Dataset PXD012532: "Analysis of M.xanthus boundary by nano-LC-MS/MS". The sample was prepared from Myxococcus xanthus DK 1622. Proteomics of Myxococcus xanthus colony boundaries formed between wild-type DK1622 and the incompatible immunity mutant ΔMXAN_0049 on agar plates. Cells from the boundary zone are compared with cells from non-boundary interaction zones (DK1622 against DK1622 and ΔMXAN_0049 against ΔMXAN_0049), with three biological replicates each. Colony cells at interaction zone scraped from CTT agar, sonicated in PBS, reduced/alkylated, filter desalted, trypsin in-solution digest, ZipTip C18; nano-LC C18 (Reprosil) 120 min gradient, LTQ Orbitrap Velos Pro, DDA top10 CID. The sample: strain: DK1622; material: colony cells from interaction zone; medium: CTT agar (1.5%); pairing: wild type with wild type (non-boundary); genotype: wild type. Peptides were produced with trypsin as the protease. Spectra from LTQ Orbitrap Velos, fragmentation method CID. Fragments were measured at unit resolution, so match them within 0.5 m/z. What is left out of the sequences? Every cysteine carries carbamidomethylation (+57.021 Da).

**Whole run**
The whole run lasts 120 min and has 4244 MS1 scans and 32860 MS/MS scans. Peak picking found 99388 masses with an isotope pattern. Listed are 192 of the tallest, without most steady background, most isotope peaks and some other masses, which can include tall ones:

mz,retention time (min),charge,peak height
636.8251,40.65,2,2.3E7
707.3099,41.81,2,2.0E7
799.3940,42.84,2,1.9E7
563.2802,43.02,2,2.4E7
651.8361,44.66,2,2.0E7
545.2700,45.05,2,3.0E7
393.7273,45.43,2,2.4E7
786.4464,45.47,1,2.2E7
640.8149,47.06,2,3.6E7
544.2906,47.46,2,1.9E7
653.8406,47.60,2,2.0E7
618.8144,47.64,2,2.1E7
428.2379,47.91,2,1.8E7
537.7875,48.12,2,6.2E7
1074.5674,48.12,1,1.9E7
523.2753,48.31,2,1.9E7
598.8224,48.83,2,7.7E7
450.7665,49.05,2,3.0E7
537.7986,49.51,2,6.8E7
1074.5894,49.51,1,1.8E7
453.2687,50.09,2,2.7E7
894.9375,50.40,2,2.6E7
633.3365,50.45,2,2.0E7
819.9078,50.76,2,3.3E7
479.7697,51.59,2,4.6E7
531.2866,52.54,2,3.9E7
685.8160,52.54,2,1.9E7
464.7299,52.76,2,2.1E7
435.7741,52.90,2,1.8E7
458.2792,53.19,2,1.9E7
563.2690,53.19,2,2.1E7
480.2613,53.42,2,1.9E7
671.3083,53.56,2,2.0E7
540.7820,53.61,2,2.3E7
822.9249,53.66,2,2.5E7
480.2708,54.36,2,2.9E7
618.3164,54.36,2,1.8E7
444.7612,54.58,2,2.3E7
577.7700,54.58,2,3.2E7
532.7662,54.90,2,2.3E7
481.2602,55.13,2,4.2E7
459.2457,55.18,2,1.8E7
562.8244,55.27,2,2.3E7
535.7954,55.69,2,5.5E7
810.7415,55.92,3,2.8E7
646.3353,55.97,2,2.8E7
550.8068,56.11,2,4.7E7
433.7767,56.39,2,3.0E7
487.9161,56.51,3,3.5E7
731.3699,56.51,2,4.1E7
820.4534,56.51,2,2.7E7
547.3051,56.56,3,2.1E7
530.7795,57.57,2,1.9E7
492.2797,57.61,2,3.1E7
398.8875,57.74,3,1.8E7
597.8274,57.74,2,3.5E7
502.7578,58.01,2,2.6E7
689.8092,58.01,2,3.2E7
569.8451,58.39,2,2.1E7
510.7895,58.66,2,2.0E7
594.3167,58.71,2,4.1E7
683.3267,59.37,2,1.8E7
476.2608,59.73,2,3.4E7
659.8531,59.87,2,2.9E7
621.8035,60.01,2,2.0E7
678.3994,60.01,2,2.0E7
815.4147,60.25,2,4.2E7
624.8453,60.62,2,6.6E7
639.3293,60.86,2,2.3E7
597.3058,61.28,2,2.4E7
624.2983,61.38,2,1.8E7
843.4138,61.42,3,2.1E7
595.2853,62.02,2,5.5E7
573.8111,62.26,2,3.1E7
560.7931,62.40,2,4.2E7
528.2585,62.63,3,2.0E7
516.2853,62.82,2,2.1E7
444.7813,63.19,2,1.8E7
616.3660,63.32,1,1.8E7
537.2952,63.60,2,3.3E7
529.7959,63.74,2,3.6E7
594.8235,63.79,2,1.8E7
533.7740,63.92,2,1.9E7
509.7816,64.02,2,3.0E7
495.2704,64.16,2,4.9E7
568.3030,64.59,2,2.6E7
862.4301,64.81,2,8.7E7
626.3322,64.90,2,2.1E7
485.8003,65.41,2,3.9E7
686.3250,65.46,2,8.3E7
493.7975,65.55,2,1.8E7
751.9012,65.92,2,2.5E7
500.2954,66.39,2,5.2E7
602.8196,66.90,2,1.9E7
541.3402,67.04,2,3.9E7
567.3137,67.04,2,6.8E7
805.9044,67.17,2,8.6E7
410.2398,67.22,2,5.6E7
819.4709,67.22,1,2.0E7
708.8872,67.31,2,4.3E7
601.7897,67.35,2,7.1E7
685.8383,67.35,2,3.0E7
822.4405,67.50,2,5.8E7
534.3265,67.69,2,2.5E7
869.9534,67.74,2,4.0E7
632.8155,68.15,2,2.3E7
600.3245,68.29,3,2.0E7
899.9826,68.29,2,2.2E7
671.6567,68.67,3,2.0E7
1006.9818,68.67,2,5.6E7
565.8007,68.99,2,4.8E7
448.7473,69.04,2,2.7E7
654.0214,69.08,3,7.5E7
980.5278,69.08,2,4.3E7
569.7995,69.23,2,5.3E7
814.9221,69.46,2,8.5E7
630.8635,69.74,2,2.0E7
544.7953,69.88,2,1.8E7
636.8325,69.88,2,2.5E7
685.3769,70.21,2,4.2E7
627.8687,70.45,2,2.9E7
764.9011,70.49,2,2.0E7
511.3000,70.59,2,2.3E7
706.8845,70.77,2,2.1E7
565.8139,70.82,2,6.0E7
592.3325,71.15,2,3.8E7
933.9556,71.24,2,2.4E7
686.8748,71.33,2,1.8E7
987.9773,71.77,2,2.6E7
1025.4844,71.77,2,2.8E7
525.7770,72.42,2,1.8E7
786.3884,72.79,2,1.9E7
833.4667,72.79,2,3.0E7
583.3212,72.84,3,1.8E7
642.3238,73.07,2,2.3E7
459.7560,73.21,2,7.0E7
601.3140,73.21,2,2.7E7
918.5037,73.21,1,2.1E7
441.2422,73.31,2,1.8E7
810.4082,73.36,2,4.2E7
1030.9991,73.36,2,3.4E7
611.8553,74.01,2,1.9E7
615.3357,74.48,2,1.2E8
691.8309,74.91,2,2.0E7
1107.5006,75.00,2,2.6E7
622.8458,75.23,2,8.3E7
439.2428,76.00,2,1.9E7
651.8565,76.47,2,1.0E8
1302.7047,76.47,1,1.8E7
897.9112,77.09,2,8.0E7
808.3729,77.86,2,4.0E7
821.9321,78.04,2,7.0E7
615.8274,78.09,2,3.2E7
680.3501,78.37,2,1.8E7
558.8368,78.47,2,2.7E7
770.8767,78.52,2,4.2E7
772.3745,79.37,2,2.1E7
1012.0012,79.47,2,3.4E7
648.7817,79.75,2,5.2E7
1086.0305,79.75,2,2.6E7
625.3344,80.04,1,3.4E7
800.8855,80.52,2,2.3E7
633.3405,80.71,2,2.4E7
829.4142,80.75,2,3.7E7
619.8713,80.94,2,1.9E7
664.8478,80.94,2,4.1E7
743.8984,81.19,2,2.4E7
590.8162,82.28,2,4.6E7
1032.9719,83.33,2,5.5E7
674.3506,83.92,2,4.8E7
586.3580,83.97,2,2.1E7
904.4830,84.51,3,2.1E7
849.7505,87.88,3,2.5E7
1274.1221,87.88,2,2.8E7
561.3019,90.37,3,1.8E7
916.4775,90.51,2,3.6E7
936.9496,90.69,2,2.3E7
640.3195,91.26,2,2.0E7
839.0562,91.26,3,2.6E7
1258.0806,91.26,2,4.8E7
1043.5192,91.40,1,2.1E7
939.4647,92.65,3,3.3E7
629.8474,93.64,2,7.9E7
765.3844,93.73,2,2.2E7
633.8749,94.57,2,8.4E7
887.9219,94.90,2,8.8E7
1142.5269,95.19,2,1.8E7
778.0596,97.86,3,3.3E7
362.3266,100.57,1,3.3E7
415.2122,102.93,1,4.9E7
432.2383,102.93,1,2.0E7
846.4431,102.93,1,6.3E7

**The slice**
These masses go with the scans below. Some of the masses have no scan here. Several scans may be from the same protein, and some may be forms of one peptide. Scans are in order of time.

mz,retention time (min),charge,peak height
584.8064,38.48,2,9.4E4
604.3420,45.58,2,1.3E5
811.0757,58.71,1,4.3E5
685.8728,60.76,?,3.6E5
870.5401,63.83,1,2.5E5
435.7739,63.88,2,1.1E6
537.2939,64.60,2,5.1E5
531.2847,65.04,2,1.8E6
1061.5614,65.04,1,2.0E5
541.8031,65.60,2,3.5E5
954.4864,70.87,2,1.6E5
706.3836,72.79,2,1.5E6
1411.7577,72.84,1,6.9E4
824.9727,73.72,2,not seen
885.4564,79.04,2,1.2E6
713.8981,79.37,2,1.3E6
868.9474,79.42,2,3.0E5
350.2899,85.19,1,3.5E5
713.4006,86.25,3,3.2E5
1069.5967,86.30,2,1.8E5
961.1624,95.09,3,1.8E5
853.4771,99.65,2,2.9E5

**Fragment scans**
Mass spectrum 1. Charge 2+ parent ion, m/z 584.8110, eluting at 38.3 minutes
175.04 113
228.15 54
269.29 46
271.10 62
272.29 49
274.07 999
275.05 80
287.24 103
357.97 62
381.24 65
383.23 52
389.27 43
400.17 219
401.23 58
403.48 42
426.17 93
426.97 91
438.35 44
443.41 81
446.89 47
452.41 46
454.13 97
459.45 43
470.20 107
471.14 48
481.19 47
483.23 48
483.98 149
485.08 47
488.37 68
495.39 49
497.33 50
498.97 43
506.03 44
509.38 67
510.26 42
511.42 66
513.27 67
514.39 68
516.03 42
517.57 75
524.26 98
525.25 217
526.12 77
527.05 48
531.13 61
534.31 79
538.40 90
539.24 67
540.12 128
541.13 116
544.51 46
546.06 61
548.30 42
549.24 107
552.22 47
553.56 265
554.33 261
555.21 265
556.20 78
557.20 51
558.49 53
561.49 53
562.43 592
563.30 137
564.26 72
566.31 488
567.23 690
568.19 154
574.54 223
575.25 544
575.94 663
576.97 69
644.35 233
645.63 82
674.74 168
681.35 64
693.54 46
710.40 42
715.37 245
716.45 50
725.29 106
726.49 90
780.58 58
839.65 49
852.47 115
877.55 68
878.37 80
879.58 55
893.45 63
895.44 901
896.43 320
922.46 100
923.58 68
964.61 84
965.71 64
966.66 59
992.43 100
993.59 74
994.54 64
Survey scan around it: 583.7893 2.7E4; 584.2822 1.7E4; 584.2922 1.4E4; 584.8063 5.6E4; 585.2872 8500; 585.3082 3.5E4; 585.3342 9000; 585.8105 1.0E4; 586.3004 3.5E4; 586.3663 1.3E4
Proposed peptides:
1. TTNHAGVVDVR: high
From: Uncharacterized protein (MXAN_4211, Q1D4N7)
Marked peaks: a2 or y1 at 175.04, y2 at 274.07, y3 at 389.27, a4 at 426.17, b4 at 454.13, y4-H2O at 470.20, y9²⁺ at 483.98, y4 at 488.37, b5 at 525.25, b5 13C at 526.12, prec-H2O²⁺ at 575.94, y6 at 644.35, b7 at 681.35, y7 at 715.37, y7 13C at 716.45, y8 at 852.47, b9-NH3 at 878.37, b9 at 895.44, b9 13C at 896.43

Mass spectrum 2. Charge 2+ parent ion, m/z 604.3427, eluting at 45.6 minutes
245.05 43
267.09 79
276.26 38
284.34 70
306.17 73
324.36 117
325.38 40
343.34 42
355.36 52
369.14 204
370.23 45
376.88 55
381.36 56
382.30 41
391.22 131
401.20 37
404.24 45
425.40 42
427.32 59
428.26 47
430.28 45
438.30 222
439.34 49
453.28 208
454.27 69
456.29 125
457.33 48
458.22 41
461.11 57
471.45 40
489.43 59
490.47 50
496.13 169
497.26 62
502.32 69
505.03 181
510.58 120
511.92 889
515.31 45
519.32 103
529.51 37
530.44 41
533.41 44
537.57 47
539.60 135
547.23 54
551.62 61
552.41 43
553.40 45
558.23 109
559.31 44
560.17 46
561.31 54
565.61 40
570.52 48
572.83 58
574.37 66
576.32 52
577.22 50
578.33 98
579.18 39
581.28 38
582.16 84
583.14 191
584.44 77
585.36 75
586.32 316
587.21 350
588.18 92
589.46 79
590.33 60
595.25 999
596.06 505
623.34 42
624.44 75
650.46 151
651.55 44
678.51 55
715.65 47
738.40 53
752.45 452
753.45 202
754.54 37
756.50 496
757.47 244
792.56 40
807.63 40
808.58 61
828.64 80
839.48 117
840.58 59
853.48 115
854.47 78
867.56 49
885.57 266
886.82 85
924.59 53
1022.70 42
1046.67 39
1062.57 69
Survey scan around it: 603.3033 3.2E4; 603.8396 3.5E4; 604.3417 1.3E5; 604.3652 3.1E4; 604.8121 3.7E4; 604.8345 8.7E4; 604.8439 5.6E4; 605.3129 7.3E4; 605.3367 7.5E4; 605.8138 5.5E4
Proposed peptides:
1. VALATPASQPPR: high
From: SWIM zinc finger domain protein (MXAN_0141, Q1DFZ9)
Marked peaks: y3 at 369.14, y3 13C at 370.23, b5-H2O at 438.30, b5-H2O 13C at 439.34, b5 at 456.29, b5 13C at 457.33, y4 at 497.26, y10²⁺ at 519.32, b6 at 553.40, y5 at 584.44, prec-H2O²⁺ at 595.25, b7 at 624.44, y7 at 752.45, y7 13C at 753.45, b9 at 839.48, b9 13C at 840.58, y8 at 853.48, y8 13C at 854.47, y9 at 924.59

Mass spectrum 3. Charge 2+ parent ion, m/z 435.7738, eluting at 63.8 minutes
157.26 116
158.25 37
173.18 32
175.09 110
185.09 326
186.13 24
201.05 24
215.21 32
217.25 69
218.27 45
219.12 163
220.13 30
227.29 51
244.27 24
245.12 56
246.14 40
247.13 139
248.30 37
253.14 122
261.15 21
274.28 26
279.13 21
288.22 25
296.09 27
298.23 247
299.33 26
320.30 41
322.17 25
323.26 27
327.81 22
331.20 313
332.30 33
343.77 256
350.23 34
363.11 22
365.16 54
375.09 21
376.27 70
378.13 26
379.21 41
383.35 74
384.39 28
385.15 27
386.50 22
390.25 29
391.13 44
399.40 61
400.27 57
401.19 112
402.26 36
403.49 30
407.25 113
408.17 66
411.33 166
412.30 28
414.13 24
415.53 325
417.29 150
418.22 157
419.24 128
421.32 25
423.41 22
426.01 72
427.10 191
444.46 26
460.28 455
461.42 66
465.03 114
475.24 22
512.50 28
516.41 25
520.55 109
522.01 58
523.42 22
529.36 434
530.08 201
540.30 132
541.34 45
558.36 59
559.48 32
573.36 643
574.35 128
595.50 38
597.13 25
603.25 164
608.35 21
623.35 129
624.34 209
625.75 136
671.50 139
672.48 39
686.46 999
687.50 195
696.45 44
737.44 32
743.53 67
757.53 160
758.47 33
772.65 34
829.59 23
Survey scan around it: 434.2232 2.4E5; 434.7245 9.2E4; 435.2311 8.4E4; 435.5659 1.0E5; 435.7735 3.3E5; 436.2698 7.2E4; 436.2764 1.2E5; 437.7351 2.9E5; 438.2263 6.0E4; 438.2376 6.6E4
Proposed peptides:
1. ALLLGEVR: fairly high
Marked peaks: a2 or y1-H2O at 157.26, y1 at 175.09, b2 at 185.09, y2 at 274.28, b3 at 298.23, y6²⁺ at 343.77, b4 at 411.33, b4 13C at 412.30, y4 at 460.28, y4 13C at 461.42, y5 at 573.36, y5 13C at 574.35, y6 at 686.46, y6 13C at 687.50, b7 at 696.45

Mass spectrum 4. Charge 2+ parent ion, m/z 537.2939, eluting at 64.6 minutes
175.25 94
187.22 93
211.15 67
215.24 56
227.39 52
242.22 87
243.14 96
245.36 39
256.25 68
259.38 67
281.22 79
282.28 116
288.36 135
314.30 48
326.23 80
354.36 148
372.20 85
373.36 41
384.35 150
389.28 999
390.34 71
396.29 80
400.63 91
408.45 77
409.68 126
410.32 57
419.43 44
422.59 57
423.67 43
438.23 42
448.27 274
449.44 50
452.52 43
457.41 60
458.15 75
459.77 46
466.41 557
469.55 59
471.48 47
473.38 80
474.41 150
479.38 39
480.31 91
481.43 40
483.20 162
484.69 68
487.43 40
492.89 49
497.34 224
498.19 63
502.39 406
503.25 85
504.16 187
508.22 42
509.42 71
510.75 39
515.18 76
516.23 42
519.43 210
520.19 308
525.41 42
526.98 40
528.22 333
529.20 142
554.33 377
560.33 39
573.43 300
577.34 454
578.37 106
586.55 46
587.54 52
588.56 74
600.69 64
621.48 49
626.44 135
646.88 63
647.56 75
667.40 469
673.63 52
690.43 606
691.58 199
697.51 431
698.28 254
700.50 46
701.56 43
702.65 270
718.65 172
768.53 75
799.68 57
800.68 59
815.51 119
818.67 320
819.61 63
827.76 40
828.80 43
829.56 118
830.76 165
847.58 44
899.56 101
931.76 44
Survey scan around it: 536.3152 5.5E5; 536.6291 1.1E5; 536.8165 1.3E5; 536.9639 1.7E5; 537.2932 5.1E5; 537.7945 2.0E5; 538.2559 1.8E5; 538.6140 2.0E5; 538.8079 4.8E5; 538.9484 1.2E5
Proposed peptides:
1. AALQLECLR: high
From: SWIM zinc finger domain protein (MXAN_0141, Q1DFZ9)
Marked peaks: y1 at 175.25, b3 at 256.25, y2 at 288.36, b4 at 384.35, y6²⁺ at 409.68, y3 at 448.27, y3 13C at 449.44, y7²⁺ at 466.41, b5-H2O at 479.38, b5-NH3 at 480.31, b5-NH3 13C at 481.43, b5 at 497.34, b5 13C at 498.19, prec-H2O²⁺ at 528.22, y4-NH3 at 560.33, y4 at 577.34, y4 13C at 578.37, b6 at 626.44, y5 at 690.43, y5 13C at 691.58, y6 at 818.67, y6 13C at 819.61, b8 at 899.56

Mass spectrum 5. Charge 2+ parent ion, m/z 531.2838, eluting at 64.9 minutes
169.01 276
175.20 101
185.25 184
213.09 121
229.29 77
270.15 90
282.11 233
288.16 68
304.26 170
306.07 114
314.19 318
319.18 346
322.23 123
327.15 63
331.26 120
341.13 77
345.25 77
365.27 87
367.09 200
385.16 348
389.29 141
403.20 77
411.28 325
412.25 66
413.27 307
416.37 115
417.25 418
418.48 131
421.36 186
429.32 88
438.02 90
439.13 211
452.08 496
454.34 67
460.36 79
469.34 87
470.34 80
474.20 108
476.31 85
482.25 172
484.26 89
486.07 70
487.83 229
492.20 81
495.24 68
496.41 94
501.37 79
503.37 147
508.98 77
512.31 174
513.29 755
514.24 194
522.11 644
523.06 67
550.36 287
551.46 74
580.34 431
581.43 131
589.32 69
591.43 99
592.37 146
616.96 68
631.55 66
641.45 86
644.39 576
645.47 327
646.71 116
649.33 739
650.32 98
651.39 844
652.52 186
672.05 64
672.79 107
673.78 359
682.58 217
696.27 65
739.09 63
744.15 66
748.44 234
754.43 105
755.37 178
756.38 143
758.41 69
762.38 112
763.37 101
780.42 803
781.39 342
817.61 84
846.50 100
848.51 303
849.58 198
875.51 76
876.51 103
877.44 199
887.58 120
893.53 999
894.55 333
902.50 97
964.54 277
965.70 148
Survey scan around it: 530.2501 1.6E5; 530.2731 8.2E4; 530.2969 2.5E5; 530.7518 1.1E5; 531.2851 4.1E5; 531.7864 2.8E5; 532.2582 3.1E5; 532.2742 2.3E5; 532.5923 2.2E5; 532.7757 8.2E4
Proposed peptides:
1. SPEVVEVFR: high
From: Tryptophan 2,3-dioxygenase (kynA, Q1CVR6)
Marked peaks: y1 at 175.20, b2 at 185.25, y2-H2O at 304.26, b3 at 314.19, y2 at 322.23, y3-H2O at 403.20, b4 at 413.27, y3 at 421.36, y8²⁺ at 487.83, b5-NH3 at 495.24, b5 at 512.31, prec-H2O²⁺ at 522.11, y4 at 550.36, y4 13C at 551.46, y5-H2O at 631.55, b6 at 641.45, y5 at 649.33, y5 13C at 650.32, y6 at 748.44, y7 at 877.44, b8 at 887.58

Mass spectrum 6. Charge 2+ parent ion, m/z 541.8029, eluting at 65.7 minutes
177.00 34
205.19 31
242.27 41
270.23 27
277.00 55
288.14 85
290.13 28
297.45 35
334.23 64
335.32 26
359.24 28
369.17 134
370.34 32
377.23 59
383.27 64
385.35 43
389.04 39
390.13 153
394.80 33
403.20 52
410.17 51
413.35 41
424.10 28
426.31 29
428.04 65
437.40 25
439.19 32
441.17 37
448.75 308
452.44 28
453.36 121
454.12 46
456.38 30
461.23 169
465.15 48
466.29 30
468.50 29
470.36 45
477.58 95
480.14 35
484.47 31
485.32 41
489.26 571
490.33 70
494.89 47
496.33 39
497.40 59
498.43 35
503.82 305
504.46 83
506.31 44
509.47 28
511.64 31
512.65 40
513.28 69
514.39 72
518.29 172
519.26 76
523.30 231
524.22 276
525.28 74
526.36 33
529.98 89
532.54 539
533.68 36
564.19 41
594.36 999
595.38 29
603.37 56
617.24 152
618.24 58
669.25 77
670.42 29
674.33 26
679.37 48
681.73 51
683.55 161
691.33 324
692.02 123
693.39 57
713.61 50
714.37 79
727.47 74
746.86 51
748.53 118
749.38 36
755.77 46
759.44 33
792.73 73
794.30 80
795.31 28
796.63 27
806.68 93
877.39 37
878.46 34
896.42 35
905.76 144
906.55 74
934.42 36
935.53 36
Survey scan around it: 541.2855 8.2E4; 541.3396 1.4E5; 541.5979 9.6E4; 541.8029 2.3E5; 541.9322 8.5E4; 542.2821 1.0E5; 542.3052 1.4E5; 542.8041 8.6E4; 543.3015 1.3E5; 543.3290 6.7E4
Proposed peptides:
1. FELVPGAPPR: high
From: SWIM zinc finger domain protein (MXAN_0141, Q1DFZ9)
Marked peaks: y3 at 369.17, y3 13C at 370.34, b3 at 390.13, a4 at 461.23, b4 at 489.26, b4 13C at 490.33, prec-H2O²⁺ at 532.54, y6 at 594.36, y6 13C at 595.38, y7 at 693.39, b7 at 714.37

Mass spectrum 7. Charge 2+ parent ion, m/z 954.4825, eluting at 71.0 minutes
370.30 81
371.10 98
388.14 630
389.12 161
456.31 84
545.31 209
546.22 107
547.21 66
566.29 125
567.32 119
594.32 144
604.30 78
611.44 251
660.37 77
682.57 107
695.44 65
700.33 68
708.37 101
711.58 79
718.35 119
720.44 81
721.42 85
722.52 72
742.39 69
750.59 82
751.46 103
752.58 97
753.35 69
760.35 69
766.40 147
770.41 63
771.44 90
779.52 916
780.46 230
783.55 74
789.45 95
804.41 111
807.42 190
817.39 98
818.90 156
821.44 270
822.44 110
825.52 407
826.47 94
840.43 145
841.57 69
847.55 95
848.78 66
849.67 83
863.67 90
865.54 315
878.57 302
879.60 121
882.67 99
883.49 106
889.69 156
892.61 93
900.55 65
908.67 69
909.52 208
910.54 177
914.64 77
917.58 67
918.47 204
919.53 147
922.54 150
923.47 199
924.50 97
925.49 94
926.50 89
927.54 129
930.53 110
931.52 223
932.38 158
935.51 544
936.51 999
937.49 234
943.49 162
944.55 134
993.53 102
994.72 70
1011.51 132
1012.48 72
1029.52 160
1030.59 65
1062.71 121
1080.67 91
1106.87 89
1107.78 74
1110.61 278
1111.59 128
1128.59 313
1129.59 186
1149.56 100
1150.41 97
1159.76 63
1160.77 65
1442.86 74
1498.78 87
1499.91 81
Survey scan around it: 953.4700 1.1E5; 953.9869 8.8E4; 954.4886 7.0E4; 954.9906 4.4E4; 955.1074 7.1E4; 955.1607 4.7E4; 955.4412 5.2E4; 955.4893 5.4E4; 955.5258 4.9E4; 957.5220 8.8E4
Proposed peptides:
1. EAAHGSTFLDVPPELPAR selected as M+1: high
From: SWIM zinc finger domain protein (MXAN_0141, Q1DFZ9)
Marked peaks: y4 at 456.31, y6 at 682.57, y13²⁺ at 721.42, y7 at 779.52, y7 13C at 780.46, y8 at 878.57, y8 13C at 879.60, y17²⁺ at 889.69, b9 at 914.64, y9 at 993.53, y9 13C at 994.72, b10-H2O at 1011.51, b10-H2O 13C at 1012.48, b10 at 1029.52, b10 13C at 1030.59, y10 at 1106.87, y10 13C at 1107.78, b11-H2O at 1110.61, b11-H2O 13C at 1111.59, b11 at 1128.59, b11 13C at 1129.59, y14 at 1498.78, y14 13C at 1499.91

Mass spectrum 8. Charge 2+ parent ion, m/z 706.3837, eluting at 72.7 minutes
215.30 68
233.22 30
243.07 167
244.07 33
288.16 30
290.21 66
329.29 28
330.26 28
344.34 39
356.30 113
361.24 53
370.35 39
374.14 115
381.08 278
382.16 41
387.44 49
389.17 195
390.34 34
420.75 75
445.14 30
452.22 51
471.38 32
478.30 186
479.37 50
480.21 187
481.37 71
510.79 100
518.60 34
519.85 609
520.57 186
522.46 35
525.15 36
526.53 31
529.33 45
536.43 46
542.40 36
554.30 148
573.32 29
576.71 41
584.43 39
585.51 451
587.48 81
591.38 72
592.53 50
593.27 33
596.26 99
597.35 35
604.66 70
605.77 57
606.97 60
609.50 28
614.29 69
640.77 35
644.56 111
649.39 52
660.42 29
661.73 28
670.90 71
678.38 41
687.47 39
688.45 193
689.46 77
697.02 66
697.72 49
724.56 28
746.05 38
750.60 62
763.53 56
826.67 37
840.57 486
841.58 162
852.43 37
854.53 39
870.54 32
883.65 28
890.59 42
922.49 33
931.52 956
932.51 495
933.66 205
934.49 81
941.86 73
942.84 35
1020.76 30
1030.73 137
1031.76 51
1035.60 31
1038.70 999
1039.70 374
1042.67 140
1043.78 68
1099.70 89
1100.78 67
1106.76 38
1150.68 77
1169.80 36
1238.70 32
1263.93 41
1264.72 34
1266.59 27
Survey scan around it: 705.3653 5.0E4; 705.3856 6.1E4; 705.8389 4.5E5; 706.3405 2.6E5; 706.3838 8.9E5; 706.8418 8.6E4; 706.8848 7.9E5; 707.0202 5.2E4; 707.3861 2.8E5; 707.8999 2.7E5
Proposed peptides:
1. ELMPTPVDAAVIR: high
From: SWIM zinc finger domain protein (MXAN_0141, Q1DFZ9)
Marked peaks: a2 at 215.30, b2 at 243.07, y2 at 288.16, b3-H2O at 356.30, y3-NH3 at 370.35, b3 at 374.14, y3 at 387.44, y10²⁺ at 519.85, y5 at 529.33, b5-H2O at 554.30, y11²⁺ at 585.51, y6 at 644.56, y8 at 840.57, y8 13C at 841.58, y10 at 1038.70, y10 13C at 1039.70, y11 at 1169.80

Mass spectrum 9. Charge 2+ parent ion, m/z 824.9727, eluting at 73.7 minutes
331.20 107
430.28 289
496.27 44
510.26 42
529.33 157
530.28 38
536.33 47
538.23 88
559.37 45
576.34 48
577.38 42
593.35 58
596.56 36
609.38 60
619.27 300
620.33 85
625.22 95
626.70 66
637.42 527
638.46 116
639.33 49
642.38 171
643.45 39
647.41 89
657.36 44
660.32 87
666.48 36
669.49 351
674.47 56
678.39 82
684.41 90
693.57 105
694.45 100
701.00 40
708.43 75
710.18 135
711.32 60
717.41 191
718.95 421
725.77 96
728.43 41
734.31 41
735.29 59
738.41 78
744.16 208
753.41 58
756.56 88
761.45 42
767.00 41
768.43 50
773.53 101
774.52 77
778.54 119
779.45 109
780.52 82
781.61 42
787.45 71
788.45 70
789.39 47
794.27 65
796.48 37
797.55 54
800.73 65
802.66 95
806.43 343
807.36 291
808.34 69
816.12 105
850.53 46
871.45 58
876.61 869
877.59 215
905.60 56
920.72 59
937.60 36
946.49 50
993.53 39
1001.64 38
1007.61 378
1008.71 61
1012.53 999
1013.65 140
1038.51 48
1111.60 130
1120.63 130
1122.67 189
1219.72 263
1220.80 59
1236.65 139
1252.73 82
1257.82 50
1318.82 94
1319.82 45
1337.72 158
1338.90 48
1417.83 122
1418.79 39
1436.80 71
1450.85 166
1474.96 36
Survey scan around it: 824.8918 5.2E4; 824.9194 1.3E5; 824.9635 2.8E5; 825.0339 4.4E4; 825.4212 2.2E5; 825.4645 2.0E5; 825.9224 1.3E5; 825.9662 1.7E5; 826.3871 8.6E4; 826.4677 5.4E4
Proposed peptides:
1. LVVTNDMPHLVVVGR: fairly high
From: Uncharacterized protein (MXAN_4211, Q1D4N7)
Marked peaks: y3 at 331.20, y4 at 430.28, b5-NH3 at 510.26, y5 at 529.33, y5 13C at 530.28, b6 or y6 at 642.38, y12²⁺ at 669.49, y13²⁺ at 718.95, y14²⁺ at 768.43, b7 at 773.53, prec-H2O²⁺ at 816.12, y8 at 876.61, y8 13C at 877.59, y9 at 1007.61, y9 13C at 1008.71, b10 at 1120.63, y10 at 1122.67, b11 at 1219.72, b11 13C at 1220.80, y11 at 1236.65, b12 at 1318.82, b12 13C at 1319.82, y12 at 1337.72, y12 13C at 1338.90, b13 at 1417.83, y13 at 1436.80, b14 at 1474.96

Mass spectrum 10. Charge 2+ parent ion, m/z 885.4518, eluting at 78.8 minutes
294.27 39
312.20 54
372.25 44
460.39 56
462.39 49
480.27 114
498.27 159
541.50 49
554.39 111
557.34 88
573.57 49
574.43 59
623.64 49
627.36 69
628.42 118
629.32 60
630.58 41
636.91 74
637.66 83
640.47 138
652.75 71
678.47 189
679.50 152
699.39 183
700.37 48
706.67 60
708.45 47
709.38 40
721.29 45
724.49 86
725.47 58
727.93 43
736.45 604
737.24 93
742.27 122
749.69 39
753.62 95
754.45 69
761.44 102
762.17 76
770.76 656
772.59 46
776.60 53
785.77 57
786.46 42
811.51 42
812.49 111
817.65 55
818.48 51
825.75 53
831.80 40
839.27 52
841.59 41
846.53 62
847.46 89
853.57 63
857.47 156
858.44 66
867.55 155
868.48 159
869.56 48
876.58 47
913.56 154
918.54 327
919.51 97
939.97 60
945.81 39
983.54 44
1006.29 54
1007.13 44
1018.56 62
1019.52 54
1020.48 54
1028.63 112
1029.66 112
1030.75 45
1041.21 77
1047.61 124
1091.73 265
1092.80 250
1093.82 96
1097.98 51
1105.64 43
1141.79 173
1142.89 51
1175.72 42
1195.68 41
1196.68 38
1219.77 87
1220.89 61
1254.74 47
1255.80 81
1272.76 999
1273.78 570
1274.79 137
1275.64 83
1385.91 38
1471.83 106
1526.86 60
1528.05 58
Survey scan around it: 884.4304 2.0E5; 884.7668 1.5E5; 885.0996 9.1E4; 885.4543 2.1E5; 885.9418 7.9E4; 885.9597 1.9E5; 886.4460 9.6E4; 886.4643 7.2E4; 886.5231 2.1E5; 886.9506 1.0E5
Proposed peptides:
1. TEGPLPFDTLAANAGAPK: high
From: SWIM zinc finger domain protein (MXAN_0141, Q1DFZ9)
Marked peaks: y4 at 372.25, b5-H2O at 480.27, b5 at 498.27, y6 at 557.34, y7 at 628.42, y7 13C at 629.32, y13²⁺ at 636.91, y8 at 699.39, y8 13C at 700.37, b7-H2O at 724.49, b7 or y15²⁺ at 742.27, y16-H2O²⁺ at 761.44, y16²⁺ at 770.76, y9 at 812.49, b8 at 857.47, b8 13C at 858.44, prec-H2O²⁺ at 876.58, y10 at 913.56, y11 at 1028.63, y12 at 1175.72, b12-H2O at 1195.68, b12-H2O 13C at 1196.68, y13-H2O at 1254.74, y13 at 1272.76, y13 13C at 1273.78, y14 at 1385.91, b16 at 1526.86, b16 13C at 1528.05

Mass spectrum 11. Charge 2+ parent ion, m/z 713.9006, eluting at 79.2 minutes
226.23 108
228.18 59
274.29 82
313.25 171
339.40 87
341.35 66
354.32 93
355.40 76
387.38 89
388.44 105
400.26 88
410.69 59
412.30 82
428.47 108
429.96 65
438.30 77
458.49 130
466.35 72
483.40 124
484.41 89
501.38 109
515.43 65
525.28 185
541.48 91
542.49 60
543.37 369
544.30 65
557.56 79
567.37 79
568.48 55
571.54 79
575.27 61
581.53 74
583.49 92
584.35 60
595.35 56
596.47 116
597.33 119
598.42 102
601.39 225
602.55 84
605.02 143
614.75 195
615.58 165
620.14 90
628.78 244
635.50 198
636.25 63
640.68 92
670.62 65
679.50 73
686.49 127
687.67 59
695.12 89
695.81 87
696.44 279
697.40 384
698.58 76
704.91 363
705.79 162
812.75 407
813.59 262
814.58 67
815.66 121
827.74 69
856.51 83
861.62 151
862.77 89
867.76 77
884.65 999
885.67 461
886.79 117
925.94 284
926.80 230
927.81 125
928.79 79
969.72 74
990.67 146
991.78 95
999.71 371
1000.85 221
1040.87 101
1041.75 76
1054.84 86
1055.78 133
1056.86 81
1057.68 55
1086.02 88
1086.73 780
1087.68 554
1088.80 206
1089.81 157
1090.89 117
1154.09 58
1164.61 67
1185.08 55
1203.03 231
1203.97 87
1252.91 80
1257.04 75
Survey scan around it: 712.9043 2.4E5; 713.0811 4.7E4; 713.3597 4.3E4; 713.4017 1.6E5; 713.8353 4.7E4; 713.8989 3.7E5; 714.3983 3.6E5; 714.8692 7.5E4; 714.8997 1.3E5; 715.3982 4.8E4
Proposed peptides:
1. GLTTELALEAGPVR: medium
From: Peptide ABC transporter ATP-binding protein (BHS09_23045, A0AAE6G2T3), if the peptide is right
Marked peaks: y2 at 274.29, y4 at 428.47, y6 at 628.78, b7 at 686.49, b7 13C at 687.67, prec-H2O²⁺ at 704.91, y8 at 812.75, y8 13C at 813.59, y9 at 925.94, b10 at 999.71, b10 13C at 1000.85, y10 at 1054.84, b13 at 1252.91, y12 at 1257.04

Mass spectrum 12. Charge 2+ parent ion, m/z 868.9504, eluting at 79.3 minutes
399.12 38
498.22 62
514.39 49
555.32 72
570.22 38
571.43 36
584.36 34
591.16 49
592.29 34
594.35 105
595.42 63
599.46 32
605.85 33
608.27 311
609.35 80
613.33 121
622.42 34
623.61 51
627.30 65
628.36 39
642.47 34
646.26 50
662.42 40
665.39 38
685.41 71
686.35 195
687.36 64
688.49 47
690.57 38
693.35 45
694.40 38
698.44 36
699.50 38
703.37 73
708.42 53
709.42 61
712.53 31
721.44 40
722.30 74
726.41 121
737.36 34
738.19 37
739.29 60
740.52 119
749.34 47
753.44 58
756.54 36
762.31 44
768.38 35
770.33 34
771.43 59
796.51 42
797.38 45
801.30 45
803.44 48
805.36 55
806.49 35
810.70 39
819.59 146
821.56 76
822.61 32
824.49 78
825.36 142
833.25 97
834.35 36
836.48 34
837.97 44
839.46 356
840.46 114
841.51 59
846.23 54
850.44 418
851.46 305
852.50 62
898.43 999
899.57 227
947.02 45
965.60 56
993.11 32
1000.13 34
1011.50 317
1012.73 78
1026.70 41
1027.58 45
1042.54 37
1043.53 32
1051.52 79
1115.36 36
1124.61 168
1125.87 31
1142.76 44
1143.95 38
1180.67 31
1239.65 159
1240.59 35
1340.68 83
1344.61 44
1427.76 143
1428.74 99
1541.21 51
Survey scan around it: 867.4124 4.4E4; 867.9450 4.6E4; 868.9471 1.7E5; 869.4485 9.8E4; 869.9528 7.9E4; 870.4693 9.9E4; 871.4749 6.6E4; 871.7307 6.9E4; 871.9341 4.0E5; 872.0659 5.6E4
Proposed peptides:
1. VPISTDIIPDMGPEPR: high
From: Adventurous gliding motility protein (MXAN_2915, Q1D897)
Marked peaks: y5 at 555.32, b6 at 613.33, y6 at 686.35, y6 13C at 687.36, a7 at 698.44, b7-H2O at 708.42, b7 at 726.41, y7 at 801.30, y15²⁺ at 819.59, b8-H2O at 821.56, b8-H2O 13C at 822.61, b8 at 839.46, b8 13C at 840.46, y8 at 898.43, y8 13C at 899.57, y9 at 1011.50, b10 at 1051.52, y10 at 1124.61, y11 or b12 at 1239.65, y12 at 1340.68, y13 at 1427.76, y13 13C at 1428.74

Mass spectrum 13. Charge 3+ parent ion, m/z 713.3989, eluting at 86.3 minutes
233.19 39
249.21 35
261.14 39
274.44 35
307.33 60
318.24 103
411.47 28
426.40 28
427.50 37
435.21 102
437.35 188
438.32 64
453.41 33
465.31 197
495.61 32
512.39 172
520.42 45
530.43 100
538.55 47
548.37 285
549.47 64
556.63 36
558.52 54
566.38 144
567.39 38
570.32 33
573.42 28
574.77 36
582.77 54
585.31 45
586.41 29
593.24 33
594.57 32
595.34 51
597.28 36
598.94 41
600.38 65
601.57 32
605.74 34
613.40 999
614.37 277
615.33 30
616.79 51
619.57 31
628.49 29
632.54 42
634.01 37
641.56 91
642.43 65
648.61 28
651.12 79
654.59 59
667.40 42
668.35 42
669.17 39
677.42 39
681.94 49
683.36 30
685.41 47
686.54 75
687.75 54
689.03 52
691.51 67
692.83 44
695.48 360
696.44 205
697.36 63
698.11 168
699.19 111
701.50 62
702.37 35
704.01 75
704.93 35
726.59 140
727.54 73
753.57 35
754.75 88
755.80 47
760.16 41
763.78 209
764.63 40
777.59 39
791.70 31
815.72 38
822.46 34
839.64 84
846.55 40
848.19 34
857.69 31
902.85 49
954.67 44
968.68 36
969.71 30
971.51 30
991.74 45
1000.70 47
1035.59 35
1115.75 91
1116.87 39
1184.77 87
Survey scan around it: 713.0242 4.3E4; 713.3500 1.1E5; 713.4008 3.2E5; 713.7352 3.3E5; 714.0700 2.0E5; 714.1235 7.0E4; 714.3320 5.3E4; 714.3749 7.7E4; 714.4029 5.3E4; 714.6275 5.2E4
Proposed peptides:
1. IMTVLEANKDPSLIPEVIR: fairly high
From: DHHA1 domain-containing protein (MXAN_1985, Q1DAV3)
Marked peaks: a3 at 318.24, y9²⁺ at 512.39, a5 at 530.43, y5 at 613.40, y5 13C at 614.37, b12-H2O²⁺ at 641.56, b13-H2O²⁺ at 698.11, y6 at 726.59, y6 13C at 727.54, b14-H2O²⁺ at 754.75, b14²⁺ at 763.78, y7 at 839.64, b9 at 1000.70, b10 at 1115.75, b10 13C at 1116.87

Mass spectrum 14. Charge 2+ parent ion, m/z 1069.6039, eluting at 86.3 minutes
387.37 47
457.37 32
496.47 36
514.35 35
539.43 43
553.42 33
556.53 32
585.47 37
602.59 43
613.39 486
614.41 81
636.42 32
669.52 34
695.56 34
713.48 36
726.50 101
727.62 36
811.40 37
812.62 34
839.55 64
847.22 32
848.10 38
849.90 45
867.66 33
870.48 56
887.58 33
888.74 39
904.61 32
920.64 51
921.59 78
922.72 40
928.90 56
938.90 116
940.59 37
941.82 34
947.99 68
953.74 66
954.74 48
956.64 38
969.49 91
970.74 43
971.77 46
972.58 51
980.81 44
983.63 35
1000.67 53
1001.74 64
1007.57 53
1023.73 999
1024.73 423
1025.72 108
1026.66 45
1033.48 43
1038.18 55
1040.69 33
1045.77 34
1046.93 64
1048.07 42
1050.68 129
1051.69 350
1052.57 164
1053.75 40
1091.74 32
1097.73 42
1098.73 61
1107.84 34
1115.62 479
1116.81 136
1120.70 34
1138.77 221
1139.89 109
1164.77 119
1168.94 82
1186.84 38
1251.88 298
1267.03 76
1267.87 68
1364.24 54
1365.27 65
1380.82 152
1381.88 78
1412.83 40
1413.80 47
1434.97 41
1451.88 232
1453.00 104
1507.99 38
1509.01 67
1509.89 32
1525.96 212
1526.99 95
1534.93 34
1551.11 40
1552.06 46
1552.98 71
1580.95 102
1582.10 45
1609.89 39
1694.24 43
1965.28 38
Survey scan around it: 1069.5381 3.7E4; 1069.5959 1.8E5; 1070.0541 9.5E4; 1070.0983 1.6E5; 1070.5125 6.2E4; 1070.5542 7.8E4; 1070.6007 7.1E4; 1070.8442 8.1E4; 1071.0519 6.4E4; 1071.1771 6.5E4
The same neutral mass as scan 13, at another charge and at about the same time. The peaks in common include that scan's b9, b10, y5, y6 and y7.
Proposed peptides:
1. IMTVLEANKDPSLIPEVIR: high
From: DHHA1 domain-containing protein (MXAN_1985, Q1DAV3)
Marked peaks: y3 at 387.37, y5 at 613.39, y5 13C at 614.41, b6-H2O at 669.52, y6 at 726.50, y6 13C at 727.62, y7 at 839.55, a9 at 972.58, b9-NH3 at 983.63, b9 at 1000.67, y9 at 1023.73, y9 13C at 1024.73, b10 at 1115.62, b10 13C at 1116.81, y10-H2O at 1120.70, y10 at 1138.77, y10 13C at 1139.89, y12 at 1380.82, y12 13C at 1381.88, b13 at 1412.83, y13 at 1451.88, y13 13C at 1453.00, b14 at 1525.96, b14 13C at 1526.99, y14 at 1580.95, y14 13C at 1582.10

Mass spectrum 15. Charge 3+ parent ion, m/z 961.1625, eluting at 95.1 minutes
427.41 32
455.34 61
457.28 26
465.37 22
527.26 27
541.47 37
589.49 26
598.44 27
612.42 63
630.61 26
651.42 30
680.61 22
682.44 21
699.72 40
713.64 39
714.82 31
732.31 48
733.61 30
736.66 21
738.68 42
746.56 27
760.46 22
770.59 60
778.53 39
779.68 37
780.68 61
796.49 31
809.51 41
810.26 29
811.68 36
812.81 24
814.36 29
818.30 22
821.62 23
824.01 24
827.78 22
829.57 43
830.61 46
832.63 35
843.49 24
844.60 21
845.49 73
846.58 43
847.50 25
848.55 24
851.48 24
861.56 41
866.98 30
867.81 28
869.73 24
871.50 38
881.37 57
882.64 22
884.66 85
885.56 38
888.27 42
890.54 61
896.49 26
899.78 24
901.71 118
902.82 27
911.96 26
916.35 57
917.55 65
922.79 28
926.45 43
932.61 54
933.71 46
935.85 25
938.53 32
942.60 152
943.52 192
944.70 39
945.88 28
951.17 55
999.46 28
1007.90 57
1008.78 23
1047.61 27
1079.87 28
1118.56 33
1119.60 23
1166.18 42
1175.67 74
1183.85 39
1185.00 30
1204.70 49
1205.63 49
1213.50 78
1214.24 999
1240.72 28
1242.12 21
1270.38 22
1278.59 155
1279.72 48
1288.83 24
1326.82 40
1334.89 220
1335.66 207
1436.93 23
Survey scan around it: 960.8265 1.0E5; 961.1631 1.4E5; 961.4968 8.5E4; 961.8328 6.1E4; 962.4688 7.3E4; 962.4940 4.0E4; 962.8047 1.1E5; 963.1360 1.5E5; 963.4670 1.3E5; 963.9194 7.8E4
Proposed peptides:
1. LVLEPWELVLECHGGTYN(deam)GTAPAVVR: low
2. LVLEPWELVLECHGGTYNGTAPAVVR selected as M+1: very low
Deamidation and a 13C precursor both add about 1 Da.
From: SWIM zinc finger domain protein (MXAN_0141, Q1DFZ9)
Marked peaks, taking the likeliest candidate: b4 at 455.34, y5 at 541.47, y6 at 612.42, y8 at 770.59, y24-H2O³⁺ at 884.66, y17²⁺ at 901.71, y18-H2O²⁺ at 942.60, y22²⁺ at 1214.24, y23²⁺ at 1278.59, y24²⁺ at 1334.89

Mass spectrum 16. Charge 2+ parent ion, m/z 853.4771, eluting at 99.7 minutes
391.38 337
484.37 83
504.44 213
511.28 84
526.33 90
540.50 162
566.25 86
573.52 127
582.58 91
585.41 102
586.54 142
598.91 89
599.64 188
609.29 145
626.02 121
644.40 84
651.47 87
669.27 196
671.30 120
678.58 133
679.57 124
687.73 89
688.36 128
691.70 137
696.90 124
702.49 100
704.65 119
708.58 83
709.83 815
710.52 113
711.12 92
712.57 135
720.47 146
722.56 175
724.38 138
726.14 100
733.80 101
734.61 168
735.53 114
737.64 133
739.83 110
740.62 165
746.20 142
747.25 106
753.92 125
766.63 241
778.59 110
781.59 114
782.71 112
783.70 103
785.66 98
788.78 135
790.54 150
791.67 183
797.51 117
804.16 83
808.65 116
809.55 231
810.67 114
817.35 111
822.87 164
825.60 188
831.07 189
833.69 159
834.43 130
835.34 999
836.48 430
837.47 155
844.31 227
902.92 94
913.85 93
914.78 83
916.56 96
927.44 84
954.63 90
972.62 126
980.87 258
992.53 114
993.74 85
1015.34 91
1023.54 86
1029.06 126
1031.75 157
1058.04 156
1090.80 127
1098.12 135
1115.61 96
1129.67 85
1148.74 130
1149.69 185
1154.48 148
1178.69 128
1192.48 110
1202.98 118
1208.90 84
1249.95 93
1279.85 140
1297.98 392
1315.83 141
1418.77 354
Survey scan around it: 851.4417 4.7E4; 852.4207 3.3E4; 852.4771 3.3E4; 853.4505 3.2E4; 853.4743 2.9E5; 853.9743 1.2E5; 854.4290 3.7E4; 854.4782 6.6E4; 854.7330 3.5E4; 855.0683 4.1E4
Proposed peptides:
1. SSLPLDLFVETIPFK: high
From: Transglycosylase SLT domain protein (MXAN_4034, Q1D560)
Marked peaks: y3 at 391.38, y4 at 504.44, a6 at 585.41, b7-H2O at 708.58, y12²⁺ at 709.83, y6 at 734.61, y7 at 833.69, b9-H2O at 954.63, b9 at 972.62, y8 at 980.87, y10 at 1208.90, b12-H2O at 1297.98, b12 at 1315.83, y12 at 1418.77

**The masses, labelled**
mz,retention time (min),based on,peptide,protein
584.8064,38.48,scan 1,TTNHAGVVDVR,Uncharacterized protein (Q1D4N7)
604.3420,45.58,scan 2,VALATPASQPPR,SWIM zinc finger domain protein (Q1DFZ9)
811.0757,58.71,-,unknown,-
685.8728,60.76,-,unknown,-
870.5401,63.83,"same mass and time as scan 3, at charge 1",ALLLGEVR,-
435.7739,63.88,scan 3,ALLLGEVR,-
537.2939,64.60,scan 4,AALQLECLR,SWIM zinc finger domain protein (Q1DFZ9)
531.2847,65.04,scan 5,SPEVVEVFR,kynA
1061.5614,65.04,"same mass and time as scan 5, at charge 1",SPEVVEVFR,kynA
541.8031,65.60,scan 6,FELVPGAPPR,SWIM zinc finger domain protein (Q1DFZ9)
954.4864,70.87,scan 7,EAAHGSTFLDVPPELPAR selected as M+1,SWIM zinc finger domain protein (Q1DFZ9)
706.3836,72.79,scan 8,ELMPTPVDAAVIR,SWIM zinc finger domain protein (Q1DFZ9)
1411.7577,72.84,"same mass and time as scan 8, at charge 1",ELMPTPVDAAVIR,SWIM zinc finger domain protein (Q1DFZ9)
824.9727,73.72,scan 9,LVVTNDMPHLVVVGR,Uncharacterized protein (Q1D4N7)
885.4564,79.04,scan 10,TEGPLPFDTLAANAGAPK,SWIM zinc finger domain protein (Q1DFZ9)
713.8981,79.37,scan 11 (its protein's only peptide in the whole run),GLTTELALEAGPVR (uncertain),"Peptide ABC transporter ATP-binding protein (A0AAE6G2T3), if the peptide is right (rests on one peptide)"
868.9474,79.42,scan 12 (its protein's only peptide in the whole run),VPISTDIIPDMGPEPR,Adventurous gliding motility protein (Q1D897) (rests on one peptide)
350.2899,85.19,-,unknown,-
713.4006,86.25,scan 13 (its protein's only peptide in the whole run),IMTVLEANKDPSLIPEVIR,DHHA1 domain-containing protein (Q1DAV3) (rests on one peptide)
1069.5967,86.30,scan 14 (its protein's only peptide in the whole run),IMTVLEANKDPSLIPEVIR,DHHA1 domain-containing protein (Q1DAV3) (rests on one peptide)
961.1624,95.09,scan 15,LVLEPWELVLECHGGTYN(deam)GTAPAVVR (uncertain),SWIM zinc finger domain protein (Q1DFZ9)
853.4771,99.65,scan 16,SSLPLDLFVETIPFK,Transglycosylase SLT domain protein (Q1D560)

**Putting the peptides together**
- Scans 1 and 9: 2 peptides of Uncharacterized protein (MXAN_4211, Q1D4N7). These scans cover residues 171-185 and 219-229 of its 459 residues.
- Scans 2, 4, 6, 7, 8, 10 and 15: 7 peptides of SWIM zinc finger domain protein (MXAN_0141, Q1DFZ9). These scans cover residues 150-167, 183-194, 251-286, 368-385, 390-398 and 414-426 of its 617 residues.